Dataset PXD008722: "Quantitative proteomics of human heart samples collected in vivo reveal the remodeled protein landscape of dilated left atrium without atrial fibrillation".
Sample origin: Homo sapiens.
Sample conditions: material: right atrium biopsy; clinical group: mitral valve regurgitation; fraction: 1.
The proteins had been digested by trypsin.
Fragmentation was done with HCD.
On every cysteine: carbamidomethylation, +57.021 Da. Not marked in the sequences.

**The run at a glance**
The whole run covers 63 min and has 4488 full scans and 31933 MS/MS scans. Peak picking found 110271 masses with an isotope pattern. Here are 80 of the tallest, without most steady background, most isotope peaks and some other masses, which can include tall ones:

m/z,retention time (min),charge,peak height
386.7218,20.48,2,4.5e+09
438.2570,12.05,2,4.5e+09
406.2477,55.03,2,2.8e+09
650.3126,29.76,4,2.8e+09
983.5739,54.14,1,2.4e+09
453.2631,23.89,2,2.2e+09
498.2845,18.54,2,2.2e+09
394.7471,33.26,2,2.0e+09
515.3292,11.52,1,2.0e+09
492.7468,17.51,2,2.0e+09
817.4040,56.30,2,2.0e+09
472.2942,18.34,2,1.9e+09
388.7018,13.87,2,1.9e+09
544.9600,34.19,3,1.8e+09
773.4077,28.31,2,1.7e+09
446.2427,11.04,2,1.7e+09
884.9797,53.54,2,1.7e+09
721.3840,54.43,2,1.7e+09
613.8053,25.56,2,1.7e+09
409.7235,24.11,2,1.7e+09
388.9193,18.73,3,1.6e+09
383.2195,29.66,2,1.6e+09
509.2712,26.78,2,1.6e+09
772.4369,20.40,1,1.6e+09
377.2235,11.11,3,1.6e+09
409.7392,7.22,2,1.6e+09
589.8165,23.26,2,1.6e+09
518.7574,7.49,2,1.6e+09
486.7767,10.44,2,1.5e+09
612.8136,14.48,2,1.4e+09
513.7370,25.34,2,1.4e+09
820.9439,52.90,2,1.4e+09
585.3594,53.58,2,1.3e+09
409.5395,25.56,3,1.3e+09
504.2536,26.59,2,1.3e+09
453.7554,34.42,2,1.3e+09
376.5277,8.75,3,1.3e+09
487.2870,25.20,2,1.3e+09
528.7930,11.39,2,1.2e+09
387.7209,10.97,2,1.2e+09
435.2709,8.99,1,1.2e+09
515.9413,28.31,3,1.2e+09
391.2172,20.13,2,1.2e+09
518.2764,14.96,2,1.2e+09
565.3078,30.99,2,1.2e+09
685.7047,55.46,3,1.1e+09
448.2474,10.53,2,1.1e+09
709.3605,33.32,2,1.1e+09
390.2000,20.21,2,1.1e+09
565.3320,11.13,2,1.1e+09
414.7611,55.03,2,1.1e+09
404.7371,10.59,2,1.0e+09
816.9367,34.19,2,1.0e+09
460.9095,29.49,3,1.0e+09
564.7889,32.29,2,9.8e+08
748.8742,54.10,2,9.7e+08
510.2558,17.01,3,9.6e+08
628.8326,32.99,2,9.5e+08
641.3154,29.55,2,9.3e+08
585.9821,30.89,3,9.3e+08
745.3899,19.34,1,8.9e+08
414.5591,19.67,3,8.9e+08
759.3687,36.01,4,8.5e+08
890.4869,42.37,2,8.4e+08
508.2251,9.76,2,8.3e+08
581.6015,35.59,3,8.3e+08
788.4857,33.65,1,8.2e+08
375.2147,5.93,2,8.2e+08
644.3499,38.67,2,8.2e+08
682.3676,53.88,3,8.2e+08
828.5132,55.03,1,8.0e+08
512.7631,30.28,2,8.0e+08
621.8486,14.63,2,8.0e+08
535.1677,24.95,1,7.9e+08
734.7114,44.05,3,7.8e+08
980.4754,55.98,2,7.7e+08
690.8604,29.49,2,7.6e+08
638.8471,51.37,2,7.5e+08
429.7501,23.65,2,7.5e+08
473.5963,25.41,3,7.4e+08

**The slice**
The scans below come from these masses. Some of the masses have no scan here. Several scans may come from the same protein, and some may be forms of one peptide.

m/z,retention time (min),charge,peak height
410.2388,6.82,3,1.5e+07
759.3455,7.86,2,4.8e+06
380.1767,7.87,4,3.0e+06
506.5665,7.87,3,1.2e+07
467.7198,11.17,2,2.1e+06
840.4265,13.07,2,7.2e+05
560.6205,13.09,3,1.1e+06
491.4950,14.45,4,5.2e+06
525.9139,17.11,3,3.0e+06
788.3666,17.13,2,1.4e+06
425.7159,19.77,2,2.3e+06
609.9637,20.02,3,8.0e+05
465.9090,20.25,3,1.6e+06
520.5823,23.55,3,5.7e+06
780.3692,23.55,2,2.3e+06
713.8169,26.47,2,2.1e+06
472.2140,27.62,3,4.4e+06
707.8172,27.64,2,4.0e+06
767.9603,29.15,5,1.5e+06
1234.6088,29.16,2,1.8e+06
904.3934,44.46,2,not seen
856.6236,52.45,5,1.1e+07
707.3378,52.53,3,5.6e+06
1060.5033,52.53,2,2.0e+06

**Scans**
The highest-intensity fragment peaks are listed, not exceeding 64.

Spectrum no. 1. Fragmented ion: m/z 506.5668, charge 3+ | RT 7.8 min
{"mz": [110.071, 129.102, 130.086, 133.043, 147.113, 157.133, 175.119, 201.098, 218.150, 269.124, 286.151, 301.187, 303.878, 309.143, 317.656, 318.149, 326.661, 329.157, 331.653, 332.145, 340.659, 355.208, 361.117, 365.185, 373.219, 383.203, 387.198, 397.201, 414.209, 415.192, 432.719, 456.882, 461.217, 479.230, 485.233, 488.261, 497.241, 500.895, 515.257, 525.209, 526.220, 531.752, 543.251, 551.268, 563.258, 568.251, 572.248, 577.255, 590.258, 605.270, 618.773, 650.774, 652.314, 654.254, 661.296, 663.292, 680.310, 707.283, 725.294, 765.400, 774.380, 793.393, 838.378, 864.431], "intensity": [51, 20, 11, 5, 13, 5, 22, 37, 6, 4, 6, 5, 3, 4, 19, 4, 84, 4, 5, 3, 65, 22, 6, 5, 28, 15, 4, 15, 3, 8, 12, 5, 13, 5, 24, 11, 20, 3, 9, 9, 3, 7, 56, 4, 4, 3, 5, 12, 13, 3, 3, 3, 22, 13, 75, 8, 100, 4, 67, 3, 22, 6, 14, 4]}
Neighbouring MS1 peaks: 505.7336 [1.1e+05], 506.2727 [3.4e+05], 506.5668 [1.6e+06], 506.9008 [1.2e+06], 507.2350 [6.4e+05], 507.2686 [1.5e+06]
Assigned peaks: 147.113 [y1 +K] | 218.150 [y2 +A] | 365.185 [y3 +M(+15.99)] | 654.254 [y5 +EC] | 725.294 [y6 +A] | 838.378 [y7 +I] | 286.151 [b2 +ER] | 415.192 [b3 +E] | 543.251 [b4 +Q] | 680.310 [b5 +H] | 340.659 [b5 2+] | 793.393 [b6 +I] | 397.201 [b6 2+] | 864.431 [b7 +A] | 432.719 [b7 2+] | 497.241 [b8 2+ +E] | 577.255 [b9 2+ +C] | 650.774 [b10 2+ +M(+15.99)] | 129.102 [y1-H2O] | 130.086 [y1-NH3] | 301.187 [y3-CH4SO] | 461.217 [y4-CH4SO] | 590.258 [y5-CH4SO] | 661.296 [y6-CH4SO] | 707.283 [y6-H2O] | 774.380 [y7-CH4SO] | 269.124 [b2-NH3] | 526.220 [b4-NH3] | 331.653 [b5-H2O 2+] | 332.145 [b5-NH3 2+] | 568.251 [b9-H2O 2+] | 387.198 [a3] | 515.257 [a4] | 652.314 [a5] | 765.400 [a6] | 485.233 [prec-CH4SO 3+] | 500.895 [prec-NH3 3+] | 361.117 [int AEC] | 414.209 [int REQ] | 551.268 [int REQH] | 110.071 [immonium H] | 133.043 [immonium C(cam)]
Suggested sequence: EREQHIAECM(+15.99)AK (very high, 98%)

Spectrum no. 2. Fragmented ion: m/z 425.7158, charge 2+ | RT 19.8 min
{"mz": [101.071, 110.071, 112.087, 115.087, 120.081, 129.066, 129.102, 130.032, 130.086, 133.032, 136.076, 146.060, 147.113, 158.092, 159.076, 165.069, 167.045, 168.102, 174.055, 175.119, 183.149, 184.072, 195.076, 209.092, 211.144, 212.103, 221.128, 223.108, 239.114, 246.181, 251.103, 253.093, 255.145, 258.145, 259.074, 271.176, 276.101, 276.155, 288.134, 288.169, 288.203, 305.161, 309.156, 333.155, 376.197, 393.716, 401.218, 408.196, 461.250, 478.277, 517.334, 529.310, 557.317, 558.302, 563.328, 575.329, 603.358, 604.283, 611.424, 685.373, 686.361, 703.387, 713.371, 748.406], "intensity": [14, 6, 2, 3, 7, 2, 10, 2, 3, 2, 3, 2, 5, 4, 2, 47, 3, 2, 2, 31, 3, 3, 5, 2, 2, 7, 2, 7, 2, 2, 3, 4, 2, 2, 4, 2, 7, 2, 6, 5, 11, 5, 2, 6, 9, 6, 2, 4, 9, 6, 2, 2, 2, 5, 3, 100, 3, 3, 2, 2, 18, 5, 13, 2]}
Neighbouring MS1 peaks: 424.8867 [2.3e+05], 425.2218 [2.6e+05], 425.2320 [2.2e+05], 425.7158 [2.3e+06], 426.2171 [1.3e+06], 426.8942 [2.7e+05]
Assigned peaks: 175.119 [y1 +R] | 478.277 [y3 +LW(+3.99)] | 575.329 [y4 +P] | 288.169 [y4 2+] | 703.387 [y6 +AG] | 276.101 [b3 +M(+15.99)AG] | 158.092 [y1-NH3] | 461.250 [y3-NH3] | 557.317 [y4-H2O] | 558.302 [y4-NH3] | 686.361 [y6-NH3] | 212.103 [b3-CH4SO] | 309.156 [b4-CH4SO] | 393.716 [prec-CH4SO 2+] | 101.071 [int AG-CO] | 129.066 [int AG] | 183.149 [int PL-CO] | 211.144 [int PL] | 401.218 [int PLW(+3.99)] | 112.087 [immonium R-NH3]
Suggested sequence: M(+15.99)AGPLW(+3.99)R (moderate, 75%); or M(+15.99)AGPW(+3.99)LR (very low, 10%)
These differ by one swap of neighbours.

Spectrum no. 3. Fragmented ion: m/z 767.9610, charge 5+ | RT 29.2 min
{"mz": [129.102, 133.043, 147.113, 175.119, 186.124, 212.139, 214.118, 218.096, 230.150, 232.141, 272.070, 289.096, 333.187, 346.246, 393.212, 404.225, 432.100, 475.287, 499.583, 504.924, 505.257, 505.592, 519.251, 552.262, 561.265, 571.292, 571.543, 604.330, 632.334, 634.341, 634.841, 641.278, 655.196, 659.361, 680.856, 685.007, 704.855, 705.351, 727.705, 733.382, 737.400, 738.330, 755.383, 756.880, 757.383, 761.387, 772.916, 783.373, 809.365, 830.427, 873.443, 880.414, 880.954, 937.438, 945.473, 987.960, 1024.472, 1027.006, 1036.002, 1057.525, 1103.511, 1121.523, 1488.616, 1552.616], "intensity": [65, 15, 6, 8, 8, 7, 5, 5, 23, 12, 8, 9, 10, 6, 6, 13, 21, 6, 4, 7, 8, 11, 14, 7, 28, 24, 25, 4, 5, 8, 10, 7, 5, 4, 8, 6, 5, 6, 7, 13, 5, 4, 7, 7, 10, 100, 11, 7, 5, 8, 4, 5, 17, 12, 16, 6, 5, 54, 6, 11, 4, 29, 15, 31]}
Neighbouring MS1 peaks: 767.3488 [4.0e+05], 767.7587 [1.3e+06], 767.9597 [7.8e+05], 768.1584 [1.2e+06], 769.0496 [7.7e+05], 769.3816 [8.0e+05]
Assigned peaks: nothing assigned
Suggested sequence: not identified

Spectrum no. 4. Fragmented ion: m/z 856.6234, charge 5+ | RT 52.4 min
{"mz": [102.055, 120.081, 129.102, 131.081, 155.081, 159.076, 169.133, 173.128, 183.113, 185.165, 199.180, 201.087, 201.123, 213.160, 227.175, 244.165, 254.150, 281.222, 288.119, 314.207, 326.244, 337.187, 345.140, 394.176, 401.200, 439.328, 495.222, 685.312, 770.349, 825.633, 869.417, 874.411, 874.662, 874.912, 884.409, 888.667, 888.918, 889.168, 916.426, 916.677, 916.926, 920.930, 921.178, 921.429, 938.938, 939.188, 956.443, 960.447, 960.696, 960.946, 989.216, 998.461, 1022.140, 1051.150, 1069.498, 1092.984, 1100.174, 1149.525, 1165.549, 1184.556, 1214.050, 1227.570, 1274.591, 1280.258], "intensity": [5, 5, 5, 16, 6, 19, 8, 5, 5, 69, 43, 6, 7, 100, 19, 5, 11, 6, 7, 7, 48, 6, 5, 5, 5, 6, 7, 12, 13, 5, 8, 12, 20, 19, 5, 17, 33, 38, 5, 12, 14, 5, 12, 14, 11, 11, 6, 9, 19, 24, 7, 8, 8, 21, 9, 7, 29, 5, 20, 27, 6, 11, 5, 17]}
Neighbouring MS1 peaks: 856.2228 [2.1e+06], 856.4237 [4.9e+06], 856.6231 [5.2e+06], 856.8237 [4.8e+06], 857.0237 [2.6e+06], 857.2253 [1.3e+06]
Assigned peaks: 394.176 [y3 +CSK] | 495.222 [y4 +T] | 770.349 [y6 +FQ] | 869.417 [y7 +V] | 998.461 [y8 +E] | 1069.498 [y9 +A] | 685.312 [y11 2+ +YH] | 1092.984 [y18 2+] | 1149.525 [y19 2+ +L] | 1214.050 [y20 2+ +E] | 1022.140 [y26 3+] | 1051.150 [y27 3+ +S] | 1100.174 [y28 3+ +F] | 1165.549 [y30 3+ +PV] | 1184.556 [y31 3+ +G] | 1227.570 [y32 3+ +E] | 1280.258 [y34 3+ +SA] | 213.160 [b2 +VI] | 326.244 [b3 +I] | 439.328 [b4 +I] | 129.102 [y1-H2O] | 185.165 [a2] | 131.081 [int SA-CO] | 155.081 [int GP] | 159.076 [int SA] | 173.128 [int IS-CO] | 183.113 [int IS-H2O] | 199.180 [int II-CO] | 201.087 [int AE] | 201.123 [int IS] | 227.175 [int II] | 254.150 [int GPV] | 288.119 [int SAE] | 314.207 [int IIS] | 345.140 [int SAEG] | 401.200 [int ISAE] | 102.055 [immonium E] | 120.081 [immonium F]
Suggested sequence: VIIISAEGPVFSSGHDLKELTEEQGRDYHAEVFQTCSK at M+2 (very high, 99%)

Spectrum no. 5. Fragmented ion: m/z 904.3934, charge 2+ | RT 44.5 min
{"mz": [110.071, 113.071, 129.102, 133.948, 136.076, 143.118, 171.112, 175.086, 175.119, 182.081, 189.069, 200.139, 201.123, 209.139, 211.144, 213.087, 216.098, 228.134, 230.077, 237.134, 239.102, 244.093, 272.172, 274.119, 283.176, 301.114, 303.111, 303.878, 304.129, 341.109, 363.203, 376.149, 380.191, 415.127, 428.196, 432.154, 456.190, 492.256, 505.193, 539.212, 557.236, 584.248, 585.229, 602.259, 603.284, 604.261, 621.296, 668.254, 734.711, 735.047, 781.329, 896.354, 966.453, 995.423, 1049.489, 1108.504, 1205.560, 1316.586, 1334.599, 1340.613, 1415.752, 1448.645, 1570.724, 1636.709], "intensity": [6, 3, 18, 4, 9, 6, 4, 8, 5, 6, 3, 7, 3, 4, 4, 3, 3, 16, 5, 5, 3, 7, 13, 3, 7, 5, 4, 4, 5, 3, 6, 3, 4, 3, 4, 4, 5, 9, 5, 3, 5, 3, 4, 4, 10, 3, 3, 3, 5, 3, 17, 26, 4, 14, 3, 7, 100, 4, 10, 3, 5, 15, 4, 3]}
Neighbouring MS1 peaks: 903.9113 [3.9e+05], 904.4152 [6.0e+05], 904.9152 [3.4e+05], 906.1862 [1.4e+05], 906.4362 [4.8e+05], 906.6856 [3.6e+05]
Assigned peaks: 182.081 [y1 +Y] | 239.102 [y2 +G] | 539.212 [y5 +AND] | 200.139 [b2 +AK] | 363.203 [b3 +Y] | 966.453 [b8] | 1340.613 [b11 +TW(+15.99)A] | 1049.489 [b9-H2O] | 136.076 [immonium Y]
Suggested sequence: AKYPDYEVTW(+15.99)ANDGY (low, 40%)

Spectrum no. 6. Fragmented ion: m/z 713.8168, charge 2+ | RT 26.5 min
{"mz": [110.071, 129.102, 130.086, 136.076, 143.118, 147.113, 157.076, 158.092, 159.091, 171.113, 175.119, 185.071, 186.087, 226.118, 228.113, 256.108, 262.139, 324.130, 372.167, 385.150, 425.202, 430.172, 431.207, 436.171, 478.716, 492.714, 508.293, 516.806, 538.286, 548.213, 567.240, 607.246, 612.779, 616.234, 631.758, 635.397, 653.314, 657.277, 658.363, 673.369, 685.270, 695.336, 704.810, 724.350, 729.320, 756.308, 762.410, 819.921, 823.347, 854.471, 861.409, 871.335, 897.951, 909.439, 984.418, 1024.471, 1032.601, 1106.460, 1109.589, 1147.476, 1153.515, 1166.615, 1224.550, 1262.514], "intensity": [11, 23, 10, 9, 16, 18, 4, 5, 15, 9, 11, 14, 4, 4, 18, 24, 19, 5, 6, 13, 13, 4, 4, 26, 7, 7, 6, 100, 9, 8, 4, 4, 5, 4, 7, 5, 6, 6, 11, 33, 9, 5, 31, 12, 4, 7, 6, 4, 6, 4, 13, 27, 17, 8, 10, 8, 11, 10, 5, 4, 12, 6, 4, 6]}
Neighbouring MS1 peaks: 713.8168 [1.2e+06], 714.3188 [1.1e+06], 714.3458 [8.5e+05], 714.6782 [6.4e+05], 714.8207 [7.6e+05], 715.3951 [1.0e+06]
Assigned peaks: 147.113 [y1 +K] | 262.139 [y2 +D] | 425.202 [y3 +Y] | 538.286 [y4 +I] | 653.314 [y5 +D] | 724.350 [y6 +A] | 861.409 [y7 +H] | 431.207 [y7 2+] | 1024.471 [y8 +Y] | 1153.515 [y9 +E] | 1224.550 [y10 +A] | 612.779 [y10 2+] | 129.102 [y1-H2O] | 130.086 [y1-NH3] | 256.108 [b2-H2O] | 385.150 [b3-H2O] | 548.213 [b4-H2O] | 685.270 [b5-H2O] | 756.308 [b6-H2O] | 871.335 [b7-H2O] | 436.171 [b7-H2O 2+] | 984.418 [b8-H2O] | 492.714 [b8-H2O 2+] | 1147.476 [b9-H2O] | 1262.514 [b10-H2O] | 631.758 [b10-H2O 2+] | 704.810 [prec-H2O 2+] | 324.130 [int HAD] | 372.167 [int YHA] | 430.172 [int EYH] | 110.071 [immonium H] | 136.076 [immonium Y] | 159.091 [immonium W]
Suggested sequence: W(+15.99)AEYHADIYDK (high, 90%)

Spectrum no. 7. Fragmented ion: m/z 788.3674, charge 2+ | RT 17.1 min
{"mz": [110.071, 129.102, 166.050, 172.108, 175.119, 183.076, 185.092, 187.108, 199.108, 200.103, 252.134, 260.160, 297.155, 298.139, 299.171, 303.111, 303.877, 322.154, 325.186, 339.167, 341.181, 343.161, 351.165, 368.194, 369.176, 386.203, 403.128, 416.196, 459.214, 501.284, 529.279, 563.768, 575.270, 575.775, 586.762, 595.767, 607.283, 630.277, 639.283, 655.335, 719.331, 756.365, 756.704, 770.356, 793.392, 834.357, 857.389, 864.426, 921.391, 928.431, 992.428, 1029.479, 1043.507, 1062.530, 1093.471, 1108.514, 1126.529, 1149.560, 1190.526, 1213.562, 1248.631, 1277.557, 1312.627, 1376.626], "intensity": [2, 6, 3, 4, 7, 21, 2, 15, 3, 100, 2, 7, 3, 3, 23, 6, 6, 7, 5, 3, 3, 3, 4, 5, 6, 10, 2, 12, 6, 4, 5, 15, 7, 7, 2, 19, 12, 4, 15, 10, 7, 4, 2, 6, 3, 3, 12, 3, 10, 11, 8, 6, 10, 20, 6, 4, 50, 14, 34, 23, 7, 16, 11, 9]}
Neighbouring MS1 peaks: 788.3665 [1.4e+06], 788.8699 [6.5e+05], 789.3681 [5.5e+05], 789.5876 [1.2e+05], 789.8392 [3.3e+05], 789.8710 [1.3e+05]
Assigned peaks: 175.119 [y1 +R] | 322.154 [y2 +M(+15.99)] | 459.214 [y3 +H] | 719.331 [y5 +M(+15.99)L] | 834.357 [y6 +D] | 921.391 [y7 +S] | 992.428 [y8 +A] | 1093.471 [y9 +T] | 1190.526 [y10 +P] | 595.767 [y10 2+] | 1277.557 [y11 +S] | 639.283 [y11 2+] | 1376.626 [y12 +V] | 200.103 [b2 +AQ] | 299.171 [b3 +V] | 386.203 [b4 +S] | 655.335 [b7 +PTA] | 770.356 [y6-CH4SO] | 857.389 [y7-CH4SO] | 928.431 [y8-CH4SO] | 1029.479 [y9-CH4SO] | 1126.529 [y10-CH4SO] | 563.768 [y10-CH4SO 2+] | 586.762 [y10-H2O 2+] | 1213.562 [y11-CH4SO] | 607.283 [y11-CH4SO 2+] | 630.277 [y11-H2O 2+] | 1312.627 [y12-CH4SO] | 183.076 [b2-NH3] | 368.194 [b4-H2O] | 369.176 [b4-NH3] | 172.108 [a2] | 756.365 [prec-CH4SO 2+] | 185.092 [int SP] | 187.108 [int VS] | 199.108 [int PT] | 110.071 [immonium H]
Suggested sequence: AQVSPTASDM(+15.99)LHM(+15.99)R (very high, 99%)

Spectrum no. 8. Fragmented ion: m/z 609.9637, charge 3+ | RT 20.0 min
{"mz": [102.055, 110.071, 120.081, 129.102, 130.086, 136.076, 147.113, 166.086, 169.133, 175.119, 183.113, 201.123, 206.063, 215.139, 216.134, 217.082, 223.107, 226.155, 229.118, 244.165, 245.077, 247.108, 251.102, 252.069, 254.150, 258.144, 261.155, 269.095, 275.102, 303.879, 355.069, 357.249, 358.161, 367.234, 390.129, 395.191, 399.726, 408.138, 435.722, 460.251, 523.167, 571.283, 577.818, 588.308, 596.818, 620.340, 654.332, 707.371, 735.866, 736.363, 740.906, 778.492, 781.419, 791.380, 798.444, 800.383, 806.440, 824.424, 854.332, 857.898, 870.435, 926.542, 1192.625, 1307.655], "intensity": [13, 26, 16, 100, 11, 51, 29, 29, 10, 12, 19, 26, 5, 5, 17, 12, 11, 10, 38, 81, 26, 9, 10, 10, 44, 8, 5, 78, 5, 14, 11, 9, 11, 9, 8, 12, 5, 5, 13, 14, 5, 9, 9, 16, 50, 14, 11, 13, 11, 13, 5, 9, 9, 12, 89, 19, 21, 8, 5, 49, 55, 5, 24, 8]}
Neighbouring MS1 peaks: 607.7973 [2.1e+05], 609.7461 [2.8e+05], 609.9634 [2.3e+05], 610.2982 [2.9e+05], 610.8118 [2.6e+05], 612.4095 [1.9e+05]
Assigned peaks: nothing assigned
Suggested sequence: none found

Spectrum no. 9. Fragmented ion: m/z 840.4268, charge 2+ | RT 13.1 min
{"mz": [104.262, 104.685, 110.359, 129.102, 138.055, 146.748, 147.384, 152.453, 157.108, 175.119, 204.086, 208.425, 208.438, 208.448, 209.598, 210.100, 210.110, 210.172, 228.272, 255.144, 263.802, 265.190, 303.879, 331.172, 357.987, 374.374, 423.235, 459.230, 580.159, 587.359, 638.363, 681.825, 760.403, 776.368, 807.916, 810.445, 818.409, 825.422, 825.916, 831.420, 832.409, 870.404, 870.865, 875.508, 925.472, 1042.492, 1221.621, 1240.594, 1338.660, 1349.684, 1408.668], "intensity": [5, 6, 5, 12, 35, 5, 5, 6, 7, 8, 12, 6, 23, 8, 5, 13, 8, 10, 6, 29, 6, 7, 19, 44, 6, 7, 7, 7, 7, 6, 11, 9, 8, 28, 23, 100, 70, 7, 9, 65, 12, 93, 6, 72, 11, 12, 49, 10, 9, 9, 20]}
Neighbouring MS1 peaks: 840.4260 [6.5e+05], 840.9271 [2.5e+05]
Assigned peaks: 175.119 [y1 +R] | 638.363 [y6] | 810.445 [y8 +TA] | 925.472 [y9 +D] | 1221.621 [y12 +PAQ] | 1349.684 [y13 +Q] | 331.172 [b3 +SSR] | 459.230 [b4 +Q] | 870.404 [b8] | 1042.492 [b10 +TA] | 1240.594 [b12 +PT] | 1408.668 [b14 +PA] | 157.108 [y1-H2O] | 255.144 [y2-NH3] | 423.235 [y4-NH3] | 831.420 [prec-H2O 2+]
Suggested sequence: SSRQPAQDTAPTPAPR (very high, 99%)

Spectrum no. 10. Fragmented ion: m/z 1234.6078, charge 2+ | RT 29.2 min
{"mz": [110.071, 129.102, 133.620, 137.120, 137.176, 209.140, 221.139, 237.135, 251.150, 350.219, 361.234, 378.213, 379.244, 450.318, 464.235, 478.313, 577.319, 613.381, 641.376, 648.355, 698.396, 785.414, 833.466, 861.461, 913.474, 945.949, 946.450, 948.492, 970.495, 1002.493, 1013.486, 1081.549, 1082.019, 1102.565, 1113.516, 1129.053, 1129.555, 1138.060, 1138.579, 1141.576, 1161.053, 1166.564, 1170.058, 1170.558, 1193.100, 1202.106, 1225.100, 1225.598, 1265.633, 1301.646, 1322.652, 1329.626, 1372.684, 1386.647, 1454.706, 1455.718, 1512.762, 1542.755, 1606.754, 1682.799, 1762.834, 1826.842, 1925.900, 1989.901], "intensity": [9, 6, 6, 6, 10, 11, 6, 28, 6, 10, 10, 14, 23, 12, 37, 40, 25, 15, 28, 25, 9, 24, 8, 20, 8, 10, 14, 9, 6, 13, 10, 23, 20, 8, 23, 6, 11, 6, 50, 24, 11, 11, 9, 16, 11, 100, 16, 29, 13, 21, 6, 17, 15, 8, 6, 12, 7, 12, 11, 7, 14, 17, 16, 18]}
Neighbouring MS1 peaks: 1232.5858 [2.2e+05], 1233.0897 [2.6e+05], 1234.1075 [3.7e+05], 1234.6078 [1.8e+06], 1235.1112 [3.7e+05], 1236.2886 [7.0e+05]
Assigned peaks: 464.235 [y4] | 577.319 [y5 +I] | 648.355 [y6 +A] | 785.414 [y7 +H] | 913.474 [y8 +Q] | 1138.579 [y11 +GPA] | 1301.646 [y12 +Y] | 1372.684 [y13 +A] | 1606.754 [y15 +SM(+15.99)] | 1826.842 [y17 +GY] | 1989.901 [y18 +Y] | 1113.516 [y20 2+ +HV] | 1170.058 [y21 2+ +I] | 379.244 [b3 +KIH] | 478.313 [b4 +V] | 641.376 [b5 +Y] | 698.396 [b6 +G] | 861.461 [b7 +Y] | 948.492 [b8 +S] | 1166.564 [b10 +M(+15.99)A] | 1329.626 [b11 +Y] | 1386.647 [b12 +G] | 1682.799 [b15 +PAQ] | 945.949 [b17 2+ +HA] | 1002.493 [b18 2+ +I] | 1161.053 [b21 2+ +STE] | 129.102 [y1-H2O] | 1455.718 [y14-CH4SO] | 1542.755 [y15-CH4SO] | 1762.834 [y17-CH4SO] | 1925.900 [y18-CH4SO] | 1138.060 [y21-CH4SO 2+] | 361.234 [b3-H2O] | 1102.565 [b10-CH4SO] | 1265.633 [b11-CH4SO] | 1322.652 [b12-CH4SO] | 450.318 [a4] | 613.381 [a5] | 833.466 [a7] | 1202.106 [prec-CH4SO 2+] | 1225.100 [prec-H2O 2+] | 1225.598 [prec-NH3 2+] | 209.140 [int HV-CO] | 237.135 [int HV] | 251.150 [int IH] | 350.219 [int IHV] | 110.071 [immonium H] | 946.450 [b17 2+ 13C] | 1170.558 [y21 2+ 13C]
Suggested sequence: KIHVYGYSM(+15.99)AYGPAQHAISTEK at M+1 (very high, 99%)

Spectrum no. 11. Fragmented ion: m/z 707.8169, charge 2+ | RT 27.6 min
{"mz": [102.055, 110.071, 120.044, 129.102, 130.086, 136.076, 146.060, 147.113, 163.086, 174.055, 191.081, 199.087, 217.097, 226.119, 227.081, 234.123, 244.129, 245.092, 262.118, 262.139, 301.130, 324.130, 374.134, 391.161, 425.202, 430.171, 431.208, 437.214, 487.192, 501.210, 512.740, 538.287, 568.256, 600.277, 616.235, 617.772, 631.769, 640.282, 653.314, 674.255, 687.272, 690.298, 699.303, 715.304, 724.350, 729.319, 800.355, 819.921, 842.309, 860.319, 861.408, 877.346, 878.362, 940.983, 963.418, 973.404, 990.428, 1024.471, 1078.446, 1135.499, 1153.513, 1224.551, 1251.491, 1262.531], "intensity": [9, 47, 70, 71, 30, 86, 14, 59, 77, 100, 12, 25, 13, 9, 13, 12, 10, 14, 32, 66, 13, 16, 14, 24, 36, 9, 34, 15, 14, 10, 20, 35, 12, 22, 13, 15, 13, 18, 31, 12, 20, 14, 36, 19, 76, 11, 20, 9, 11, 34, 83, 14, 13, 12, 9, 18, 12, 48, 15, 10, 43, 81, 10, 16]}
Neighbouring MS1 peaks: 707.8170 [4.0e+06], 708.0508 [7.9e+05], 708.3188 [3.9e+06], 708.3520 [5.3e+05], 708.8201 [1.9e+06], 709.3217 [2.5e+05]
Relative to scan 6, the neutral mass is about 12.00 Da lighter. Recurring here: scan 6's y3, y4, y5, y6, y7, y7 2+, y8 and y10.
Assigned peaks: 147.113 [y1 +K] | 262.139 [y2 +D] | 425.202 [y3 +Y] | 538.287 [y4 +I] | 653.314 [y5 +D] | 724.350 [y6 +A] | 861.408 [y7 +H] | 431.208 [y7 2+] | 1024.471 [y8 +Y] | 512.740 [y8 2+] | 1224.551 [y10 +AE] | 262.118 [b2 +W(+3.99)A] | 391.161 [b3 +E] | 877.346 [b7] | 990.428 [b8 +I] | 129.102 [y1-H2O] | 130.086 [y1-NH3] | 244.129 [y2-H2O] | 430.171 [b7-H2O 2+] | 163.086 [a1] | 234.123 [a2] | 699.303 [prec-NH3 2+] | 301.130 [int YH] | 324.130 [int HAD] | 437.214 [int HADI] | 487.192 [int YHAD] | 501.210 [int AEYH] | 102.055 [immonium E] | 110.071 [immonium H] | 136.076 [immonium Y]
Suggested sequence: W(+3.99)AEYHADIYDK (high, 90%)

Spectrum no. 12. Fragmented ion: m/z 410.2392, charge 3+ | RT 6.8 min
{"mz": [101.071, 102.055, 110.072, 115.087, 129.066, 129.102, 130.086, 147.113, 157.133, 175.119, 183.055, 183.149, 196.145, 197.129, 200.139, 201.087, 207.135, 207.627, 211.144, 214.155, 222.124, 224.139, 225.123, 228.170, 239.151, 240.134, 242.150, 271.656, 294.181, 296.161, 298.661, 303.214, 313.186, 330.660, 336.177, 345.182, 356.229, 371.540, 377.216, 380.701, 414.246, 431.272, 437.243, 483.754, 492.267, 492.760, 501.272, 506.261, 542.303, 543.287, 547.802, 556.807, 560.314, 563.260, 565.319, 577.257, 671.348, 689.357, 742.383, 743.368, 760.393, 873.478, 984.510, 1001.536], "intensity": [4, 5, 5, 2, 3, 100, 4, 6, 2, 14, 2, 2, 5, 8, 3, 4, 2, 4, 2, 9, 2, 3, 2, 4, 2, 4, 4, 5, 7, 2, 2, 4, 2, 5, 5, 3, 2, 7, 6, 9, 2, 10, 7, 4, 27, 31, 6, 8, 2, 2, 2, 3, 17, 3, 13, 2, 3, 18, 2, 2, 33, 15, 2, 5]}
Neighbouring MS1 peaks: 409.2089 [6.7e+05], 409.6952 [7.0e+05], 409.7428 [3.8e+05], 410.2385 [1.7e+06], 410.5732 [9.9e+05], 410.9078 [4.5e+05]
Assigned peaks: 175.119 [y1 +R] | 303.214 [y2 +K] | 431.272 [y3 +Q] | 560.314 [y4 +E] | 689.357 [y5 +E] | 345.182 [y5 2+] | 760.393 [y6 +A] | 380.701 [y6 2+] | 873.478 [y7 +L] | 437.243 [y7 2+] | 1001.536 [y8 +Q] | 501.272 [y8 2+] | 565.319 [y9 2+ +K] | 377.216 [y9 3+] | 228.170 [b2 +VK] | 356.229 [b3 +Q] | 414.246 [y3-NH3] | 207.627 [y3-NH3 2+] | 542.303 [y4-H2O] | 543.287 [y4-NH3] | 271.656 [y4-H2O 2+] | 671.348 [y5-H2O] | 336.177 [y5-H2O 2+] | 742.383 [y6-H2O] | 743.368 [y6-NH3] | 984.510 [y8-NH3] | 492.267 [y8-H2O 2+] | 492.760 [y8-NH3 2+] | 556.807 [y9-NH3 2+] | 211.144 [b2-NH3] | 201.087 [int AE] | 214.155 [int QL-CO] | 242.150 [int QL] | 313.186 [int QLA] | 101.071 [immonium Q] | 102.055 [immonium E]
Suggested sequence: VKQLAEEQKR (very high, 99%)

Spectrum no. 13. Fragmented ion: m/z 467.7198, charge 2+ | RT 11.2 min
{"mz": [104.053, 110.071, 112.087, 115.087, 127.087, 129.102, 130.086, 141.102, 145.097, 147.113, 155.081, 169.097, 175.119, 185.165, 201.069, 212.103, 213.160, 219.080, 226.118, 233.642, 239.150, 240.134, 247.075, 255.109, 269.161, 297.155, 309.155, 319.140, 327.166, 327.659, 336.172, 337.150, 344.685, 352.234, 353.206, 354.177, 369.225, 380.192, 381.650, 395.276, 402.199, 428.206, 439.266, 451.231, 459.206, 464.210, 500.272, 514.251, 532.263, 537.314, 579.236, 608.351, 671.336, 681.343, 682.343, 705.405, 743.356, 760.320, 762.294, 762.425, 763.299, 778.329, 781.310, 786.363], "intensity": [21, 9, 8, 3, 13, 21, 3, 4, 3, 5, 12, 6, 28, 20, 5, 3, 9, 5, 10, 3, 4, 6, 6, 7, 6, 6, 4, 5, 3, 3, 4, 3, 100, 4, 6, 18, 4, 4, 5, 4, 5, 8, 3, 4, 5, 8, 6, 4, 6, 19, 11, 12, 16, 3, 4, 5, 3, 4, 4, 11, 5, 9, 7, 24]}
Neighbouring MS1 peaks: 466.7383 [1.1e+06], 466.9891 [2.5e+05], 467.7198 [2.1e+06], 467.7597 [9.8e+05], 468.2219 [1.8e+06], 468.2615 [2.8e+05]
Assigned peaks: 175.119 [y1 +R] | 344.685 [y5 2+] | 402.199 [y6 2+ +D] | 247.075 [b2 +MD] | 760.320 [b6] | 500.272 [y3-NH3] | 671.336 [y5-NH3] | 336.172 [y5-NH3 2+] | 786.363 [y6-NH3] | 219.080 [a2] | 459.206 [prec-NH3 2+] | 514.251 [int GNWR] | 104.053 [immonium M] | 112.087 [immonium R-NH3]
Suggested sequence: MDGNWRR (moderate, 70%)

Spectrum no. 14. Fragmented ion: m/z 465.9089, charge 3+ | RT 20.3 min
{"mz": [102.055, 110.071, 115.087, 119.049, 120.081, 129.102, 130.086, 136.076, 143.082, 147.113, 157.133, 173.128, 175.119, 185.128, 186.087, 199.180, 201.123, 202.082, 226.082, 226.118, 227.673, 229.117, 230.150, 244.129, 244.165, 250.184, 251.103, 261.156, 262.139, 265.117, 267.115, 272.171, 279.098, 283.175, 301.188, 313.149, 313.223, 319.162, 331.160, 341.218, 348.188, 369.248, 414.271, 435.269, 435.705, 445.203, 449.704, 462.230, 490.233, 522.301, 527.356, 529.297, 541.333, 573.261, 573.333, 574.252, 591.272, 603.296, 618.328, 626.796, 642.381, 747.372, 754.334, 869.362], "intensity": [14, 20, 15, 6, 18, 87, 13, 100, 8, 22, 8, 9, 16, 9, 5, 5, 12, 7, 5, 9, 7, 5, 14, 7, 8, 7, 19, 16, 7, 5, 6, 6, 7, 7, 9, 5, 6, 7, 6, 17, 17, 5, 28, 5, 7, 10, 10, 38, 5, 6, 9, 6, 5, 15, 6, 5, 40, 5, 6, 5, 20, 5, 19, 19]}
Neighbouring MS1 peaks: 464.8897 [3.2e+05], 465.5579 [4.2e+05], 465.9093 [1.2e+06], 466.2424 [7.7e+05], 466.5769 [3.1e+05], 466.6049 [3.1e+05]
Assigned peaks: 147.113 [y1 +K] | 261.156 [y2 +N] | 348.188 [y3 +S] | 462.230 [y4 +N] | 591.272 [y5 +E] | 754.334 [y6 +Y] | 869.362 [y7 +D] | 230.150 [b2 +TK] | 301.188 [b3 +A] | 414.271 [b4 +L] | 527.356 [b5 +I] | 642.381 [b6 +D] | 129.102 [y1-H2O] | 130.086 [y1-NH3] | 244.129 [y2-NH3] | 331.160 [y3-NH3] | 445.203 [y4-NH3] | 573.261 [y5-H2O] | 283.175 [b3-H2O] | 157.133 [int AL-CO] | 185.128 [int AL] | 201.123 [int ID-CO] | 202.082 [int NS] | 229.117 [int ID] | 251.103 [int DY-CO] | 279.098 [int DY] | 313.223 [int KAL] | 102.055 [immonium E] | 136.076 [immonium Y]
Suggested sequence: TKALIDYENSNK (very high, 99%)

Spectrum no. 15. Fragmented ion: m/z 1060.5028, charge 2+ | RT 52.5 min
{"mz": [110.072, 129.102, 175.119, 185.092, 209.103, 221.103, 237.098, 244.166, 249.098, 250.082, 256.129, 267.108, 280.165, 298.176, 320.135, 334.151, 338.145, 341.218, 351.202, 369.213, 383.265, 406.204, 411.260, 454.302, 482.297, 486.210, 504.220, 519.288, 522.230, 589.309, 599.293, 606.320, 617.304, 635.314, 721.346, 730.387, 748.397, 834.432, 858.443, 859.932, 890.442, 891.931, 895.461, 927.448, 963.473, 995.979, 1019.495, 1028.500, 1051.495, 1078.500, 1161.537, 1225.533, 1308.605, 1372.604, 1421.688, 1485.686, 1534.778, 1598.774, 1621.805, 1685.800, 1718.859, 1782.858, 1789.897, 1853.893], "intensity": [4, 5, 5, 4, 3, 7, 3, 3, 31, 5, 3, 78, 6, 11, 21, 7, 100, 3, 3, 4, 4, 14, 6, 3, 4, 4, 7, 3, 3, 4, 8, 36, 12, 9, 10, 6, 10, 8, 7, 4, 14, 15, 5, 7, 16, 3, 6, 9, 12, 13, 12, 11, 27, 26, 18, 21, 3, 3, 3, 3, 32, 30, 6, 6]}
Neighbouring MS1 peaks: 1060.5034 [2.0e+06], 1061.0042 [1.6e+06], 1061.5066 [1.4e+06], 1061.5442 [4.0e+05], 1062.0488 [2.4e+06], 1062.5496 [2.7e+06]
Assigned peaks: 175.119 [y1 +R] | 406.204 [y4 +GSS] | 519.288 [y5 +I] | 606.320 [y6 +S] | 721.346 [y7 +D] | 834.432 [y8 +I] | 963.473 [y9 +E] | 1078.500 [y10 +D] | 1225.533 [y11 +M(+15.99)] | 1372.604 [y12 +F] | 1485.686 [y13 +I] | 1598.774 [y14 +I] | 1685.800 [y15 +S] | 1782.858 [y16 +P] | 891.931 [y16 2+] | 1853.893 [y17 +A] | 927.448 [y17 2+] | 995.979 [y18 2+ +H] | 267.108 [b2 +EH] | 338.145 [b3 +A] | 522.230 [b5 +PS] | 635.314 [b6 +I] | 748.397 [b7 +I] | 895.461 [b8 +F] | 1161.537 [y11-CH4SO] | 1308.605 [y12-CH4SO] | 1421.688 [y13-CH4SO] | 1534.778 [y14-CH4SO] | 1621.805 [y15-CH4SO] | 1718.859 [y16-CH4SO] | 859.932 [y16-CH4SO 2+] | 1789.897 [y17-CH4SO] | 249.098 [b2-H2O] | 320.135 [b3-H2O] | 504.220 [b5-H2O] | 617.304 [b6-H2O] | 730.387 [b7-H2O] | 1028.500 [prec-CH4SO 2+] | 1051.495 [prec-H2O 2+] | 185.092 [int PS] | 209.103 [int HA] | 256.129 [int APS] | 280.165 [int PSI-H2O] | 298.176 [int PSI] | 369.213 [int APSI] | 411.260 [int PSII] | 110.072 [immonium H]
Suggested sequence: EHAPSIIFM(+15.99)DEIDSIGSSR (very high, 99%)

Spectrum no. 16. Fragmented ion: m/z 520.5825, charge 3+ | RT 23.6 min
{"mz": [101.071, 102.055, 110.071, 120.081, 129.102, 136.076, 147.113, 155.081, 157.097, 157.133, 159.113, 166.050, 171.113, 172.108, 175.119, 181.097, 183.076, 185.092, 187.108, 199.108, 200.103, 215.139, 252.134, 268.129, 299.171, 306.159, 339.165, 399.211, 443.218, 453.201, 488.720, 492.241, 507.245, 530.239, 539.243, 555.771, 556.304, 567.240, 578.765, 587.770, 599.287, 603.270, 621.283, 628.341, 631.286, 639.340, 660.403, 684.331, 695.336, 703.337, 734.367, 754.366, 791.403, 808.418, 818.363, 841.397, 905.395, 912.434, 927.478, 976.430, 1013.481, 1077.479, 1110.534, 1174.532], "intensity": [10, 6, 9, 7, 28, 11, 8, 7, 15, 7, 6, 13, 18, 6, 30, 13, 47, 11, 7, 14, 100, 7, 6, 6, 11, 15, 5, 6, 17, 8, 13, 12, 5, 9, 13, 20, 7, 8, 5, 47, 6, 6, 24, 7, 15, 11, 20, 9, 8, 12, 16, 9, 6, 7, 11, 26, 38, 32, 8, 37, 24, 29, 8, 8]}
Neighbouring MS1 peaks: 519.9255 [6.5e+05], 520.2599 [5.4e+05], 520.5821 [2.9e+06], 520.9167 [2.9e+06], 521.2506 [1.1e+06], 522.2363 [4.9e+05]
Relative to scan 7, the neutral mass is about 15.99 Da lighter. Shared peaks include scan 7's b2, b3 and y1. Moved by the same mass: that scan's y2 to 306.159, y3 to 443.218, y5 to 703.337, y6 to 818.363, y7 to 905.395.
Assigned peaks: 175.119 [y1 +R] | 306.159 [y2 +M] | 443.218 [y3 +H] | 556.304 [y4 +L] | 703.337 [y5 +M(+15.99)] | 818.363 [y6 +D] | 905.395 [y7 +S] | 453.201 [y7 2+] | 976.430 [y8 +A] | 488.720 [y8 2+] | 1077.479 [y9 +T] | 539.243 [y9 2+] | 1174.532 [y10 +P] | 587.770 [y10 2+] | 631.286 [y11 2+ +S] | 200.103 [b2 +AQ] | 299.171 [b3 +V] | 639.340 [y5-CH4SO] | 754.366 [y6-CH4SO] | 841.397 [y7-CH4SO] | 912.434 [y8-CH4SO] | 1013.481 [y9-CH4SO] | 507.245 [y9-CH4SO 2+] | 530.239 [y9-H2O 2+] | 1110.534 [y10-CH4SO] | 555.771 [y10-CH4SO 2+] | 578.765 [y10-H2O 2+] | 599.287 [y11-CH4SO 2+] | 183.076 [b2-NH3] | 172.108 [a2] | 157.097 [int SP-CO] | 159.113 [int VS-CO] | 171.113 [int PT-CO] | 181.097 [int PT-H2O] | 185.092 [int SP] | 187.108 [int VS] | 199.108 [int PT] | 101.071 [immonium Q] | 110.071 [immonium H]
Suggested sequence: AQVSPTASDM(+15.99)LHMR (very high, 99%)

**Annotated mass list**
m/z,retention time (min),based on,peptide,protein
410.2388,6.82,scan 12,VKQLAEEQKR,GADD45GIP1
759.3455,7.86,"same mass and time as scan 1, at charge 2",EREQHIAECM(+15.99)AK,GADD45GIP1
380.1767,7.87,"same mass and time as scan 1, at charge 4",EREQHIAECM(+15.99)AK,GADD45GIP1
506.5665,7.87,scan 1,EREQHIAECM(+15.99)AK,GADD45GIP1
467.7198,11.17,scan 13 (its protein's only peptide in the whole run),MDGNWRR (uncertain),"CAPN2, if the peptide is right (rests on one peptide)"
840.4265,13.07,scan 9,SSRQPAQDTAPTPAPR,EHBP1L1
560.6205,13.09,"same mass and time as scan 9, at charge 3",SSRQPAQDTAPTPAPR,EHBP1L1
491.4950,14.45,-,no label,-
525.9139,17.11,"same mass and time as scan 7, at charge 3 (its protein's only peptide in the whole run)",AQVSPTASDM(+15.99)LHM(+15.99)R,PI16 (rests on one peptide)
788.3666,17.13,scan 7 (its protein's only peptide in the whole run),AQVSPTASDM(+15.99)LHM(+15.99)R,PI16 (rests on one peptide)
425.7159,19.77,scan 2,M(+15.99)AGPLW(+3.99)R (uncertain),"TMEM177, if the peptide is right"
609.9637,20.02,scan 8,no label,-
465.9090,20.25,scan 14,TKALIDYENSNK,SNX5
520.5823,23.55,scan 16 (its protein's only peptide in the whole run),AQVSPTASDM(+15.99)LHMR,PI16 (rests on one peptide)
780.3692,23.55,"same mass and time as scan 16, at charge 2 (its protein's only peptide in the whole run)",AQVSPTASDM(+15.99)LHMR,PI16 (rests on one peptide)
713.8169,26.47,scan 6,W(+15.99)AEYHADIYDK,PHPT1
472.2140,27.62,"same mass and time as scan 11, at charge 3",W(+3.99)AEYHADIYDK,PHPT1
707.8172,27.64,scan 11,W(+3.99)AEYHADIYDK,PHPT1
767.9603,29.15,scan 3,no label,-
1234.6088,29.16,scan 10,KIHVYGYSM(+15.99)AYGPAQHAISTEK at M+1,PHPT1
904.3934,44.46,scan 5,AKYPDYEVTW(+15.99)ANDGY (only a guess),"PHPT1, if the peptide is right"
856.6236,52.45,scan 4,VIIISAEGPVFSSGHDLKELTEEQGRDYHAEVFQTCSK at M+2,ECHDC3
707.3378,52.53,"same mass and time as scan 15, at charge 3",EHAPSIIFM(+15.99)DEIDSIGSSR,PSMC5
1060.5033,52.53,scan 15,EHAPSIIFM(+15.99)DEIDSIGSSR,PSMC5

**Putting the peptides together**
- Scans 1 and 12: 2 peptides of Large ribosomal subunit protein mL64 (GADD45GIP1, Q8TAE8). These scans cover residues 105-114 and 116-127 of its 222 residues.
- Scans 6, 10 and 11: 2 peptides of 14 kDa phosphohistidine phosphatase (PHPT1, Q9NRX4). These scans cover residues 49-59 and 87-108 of its 125 residues. Scan 5 may belong here too.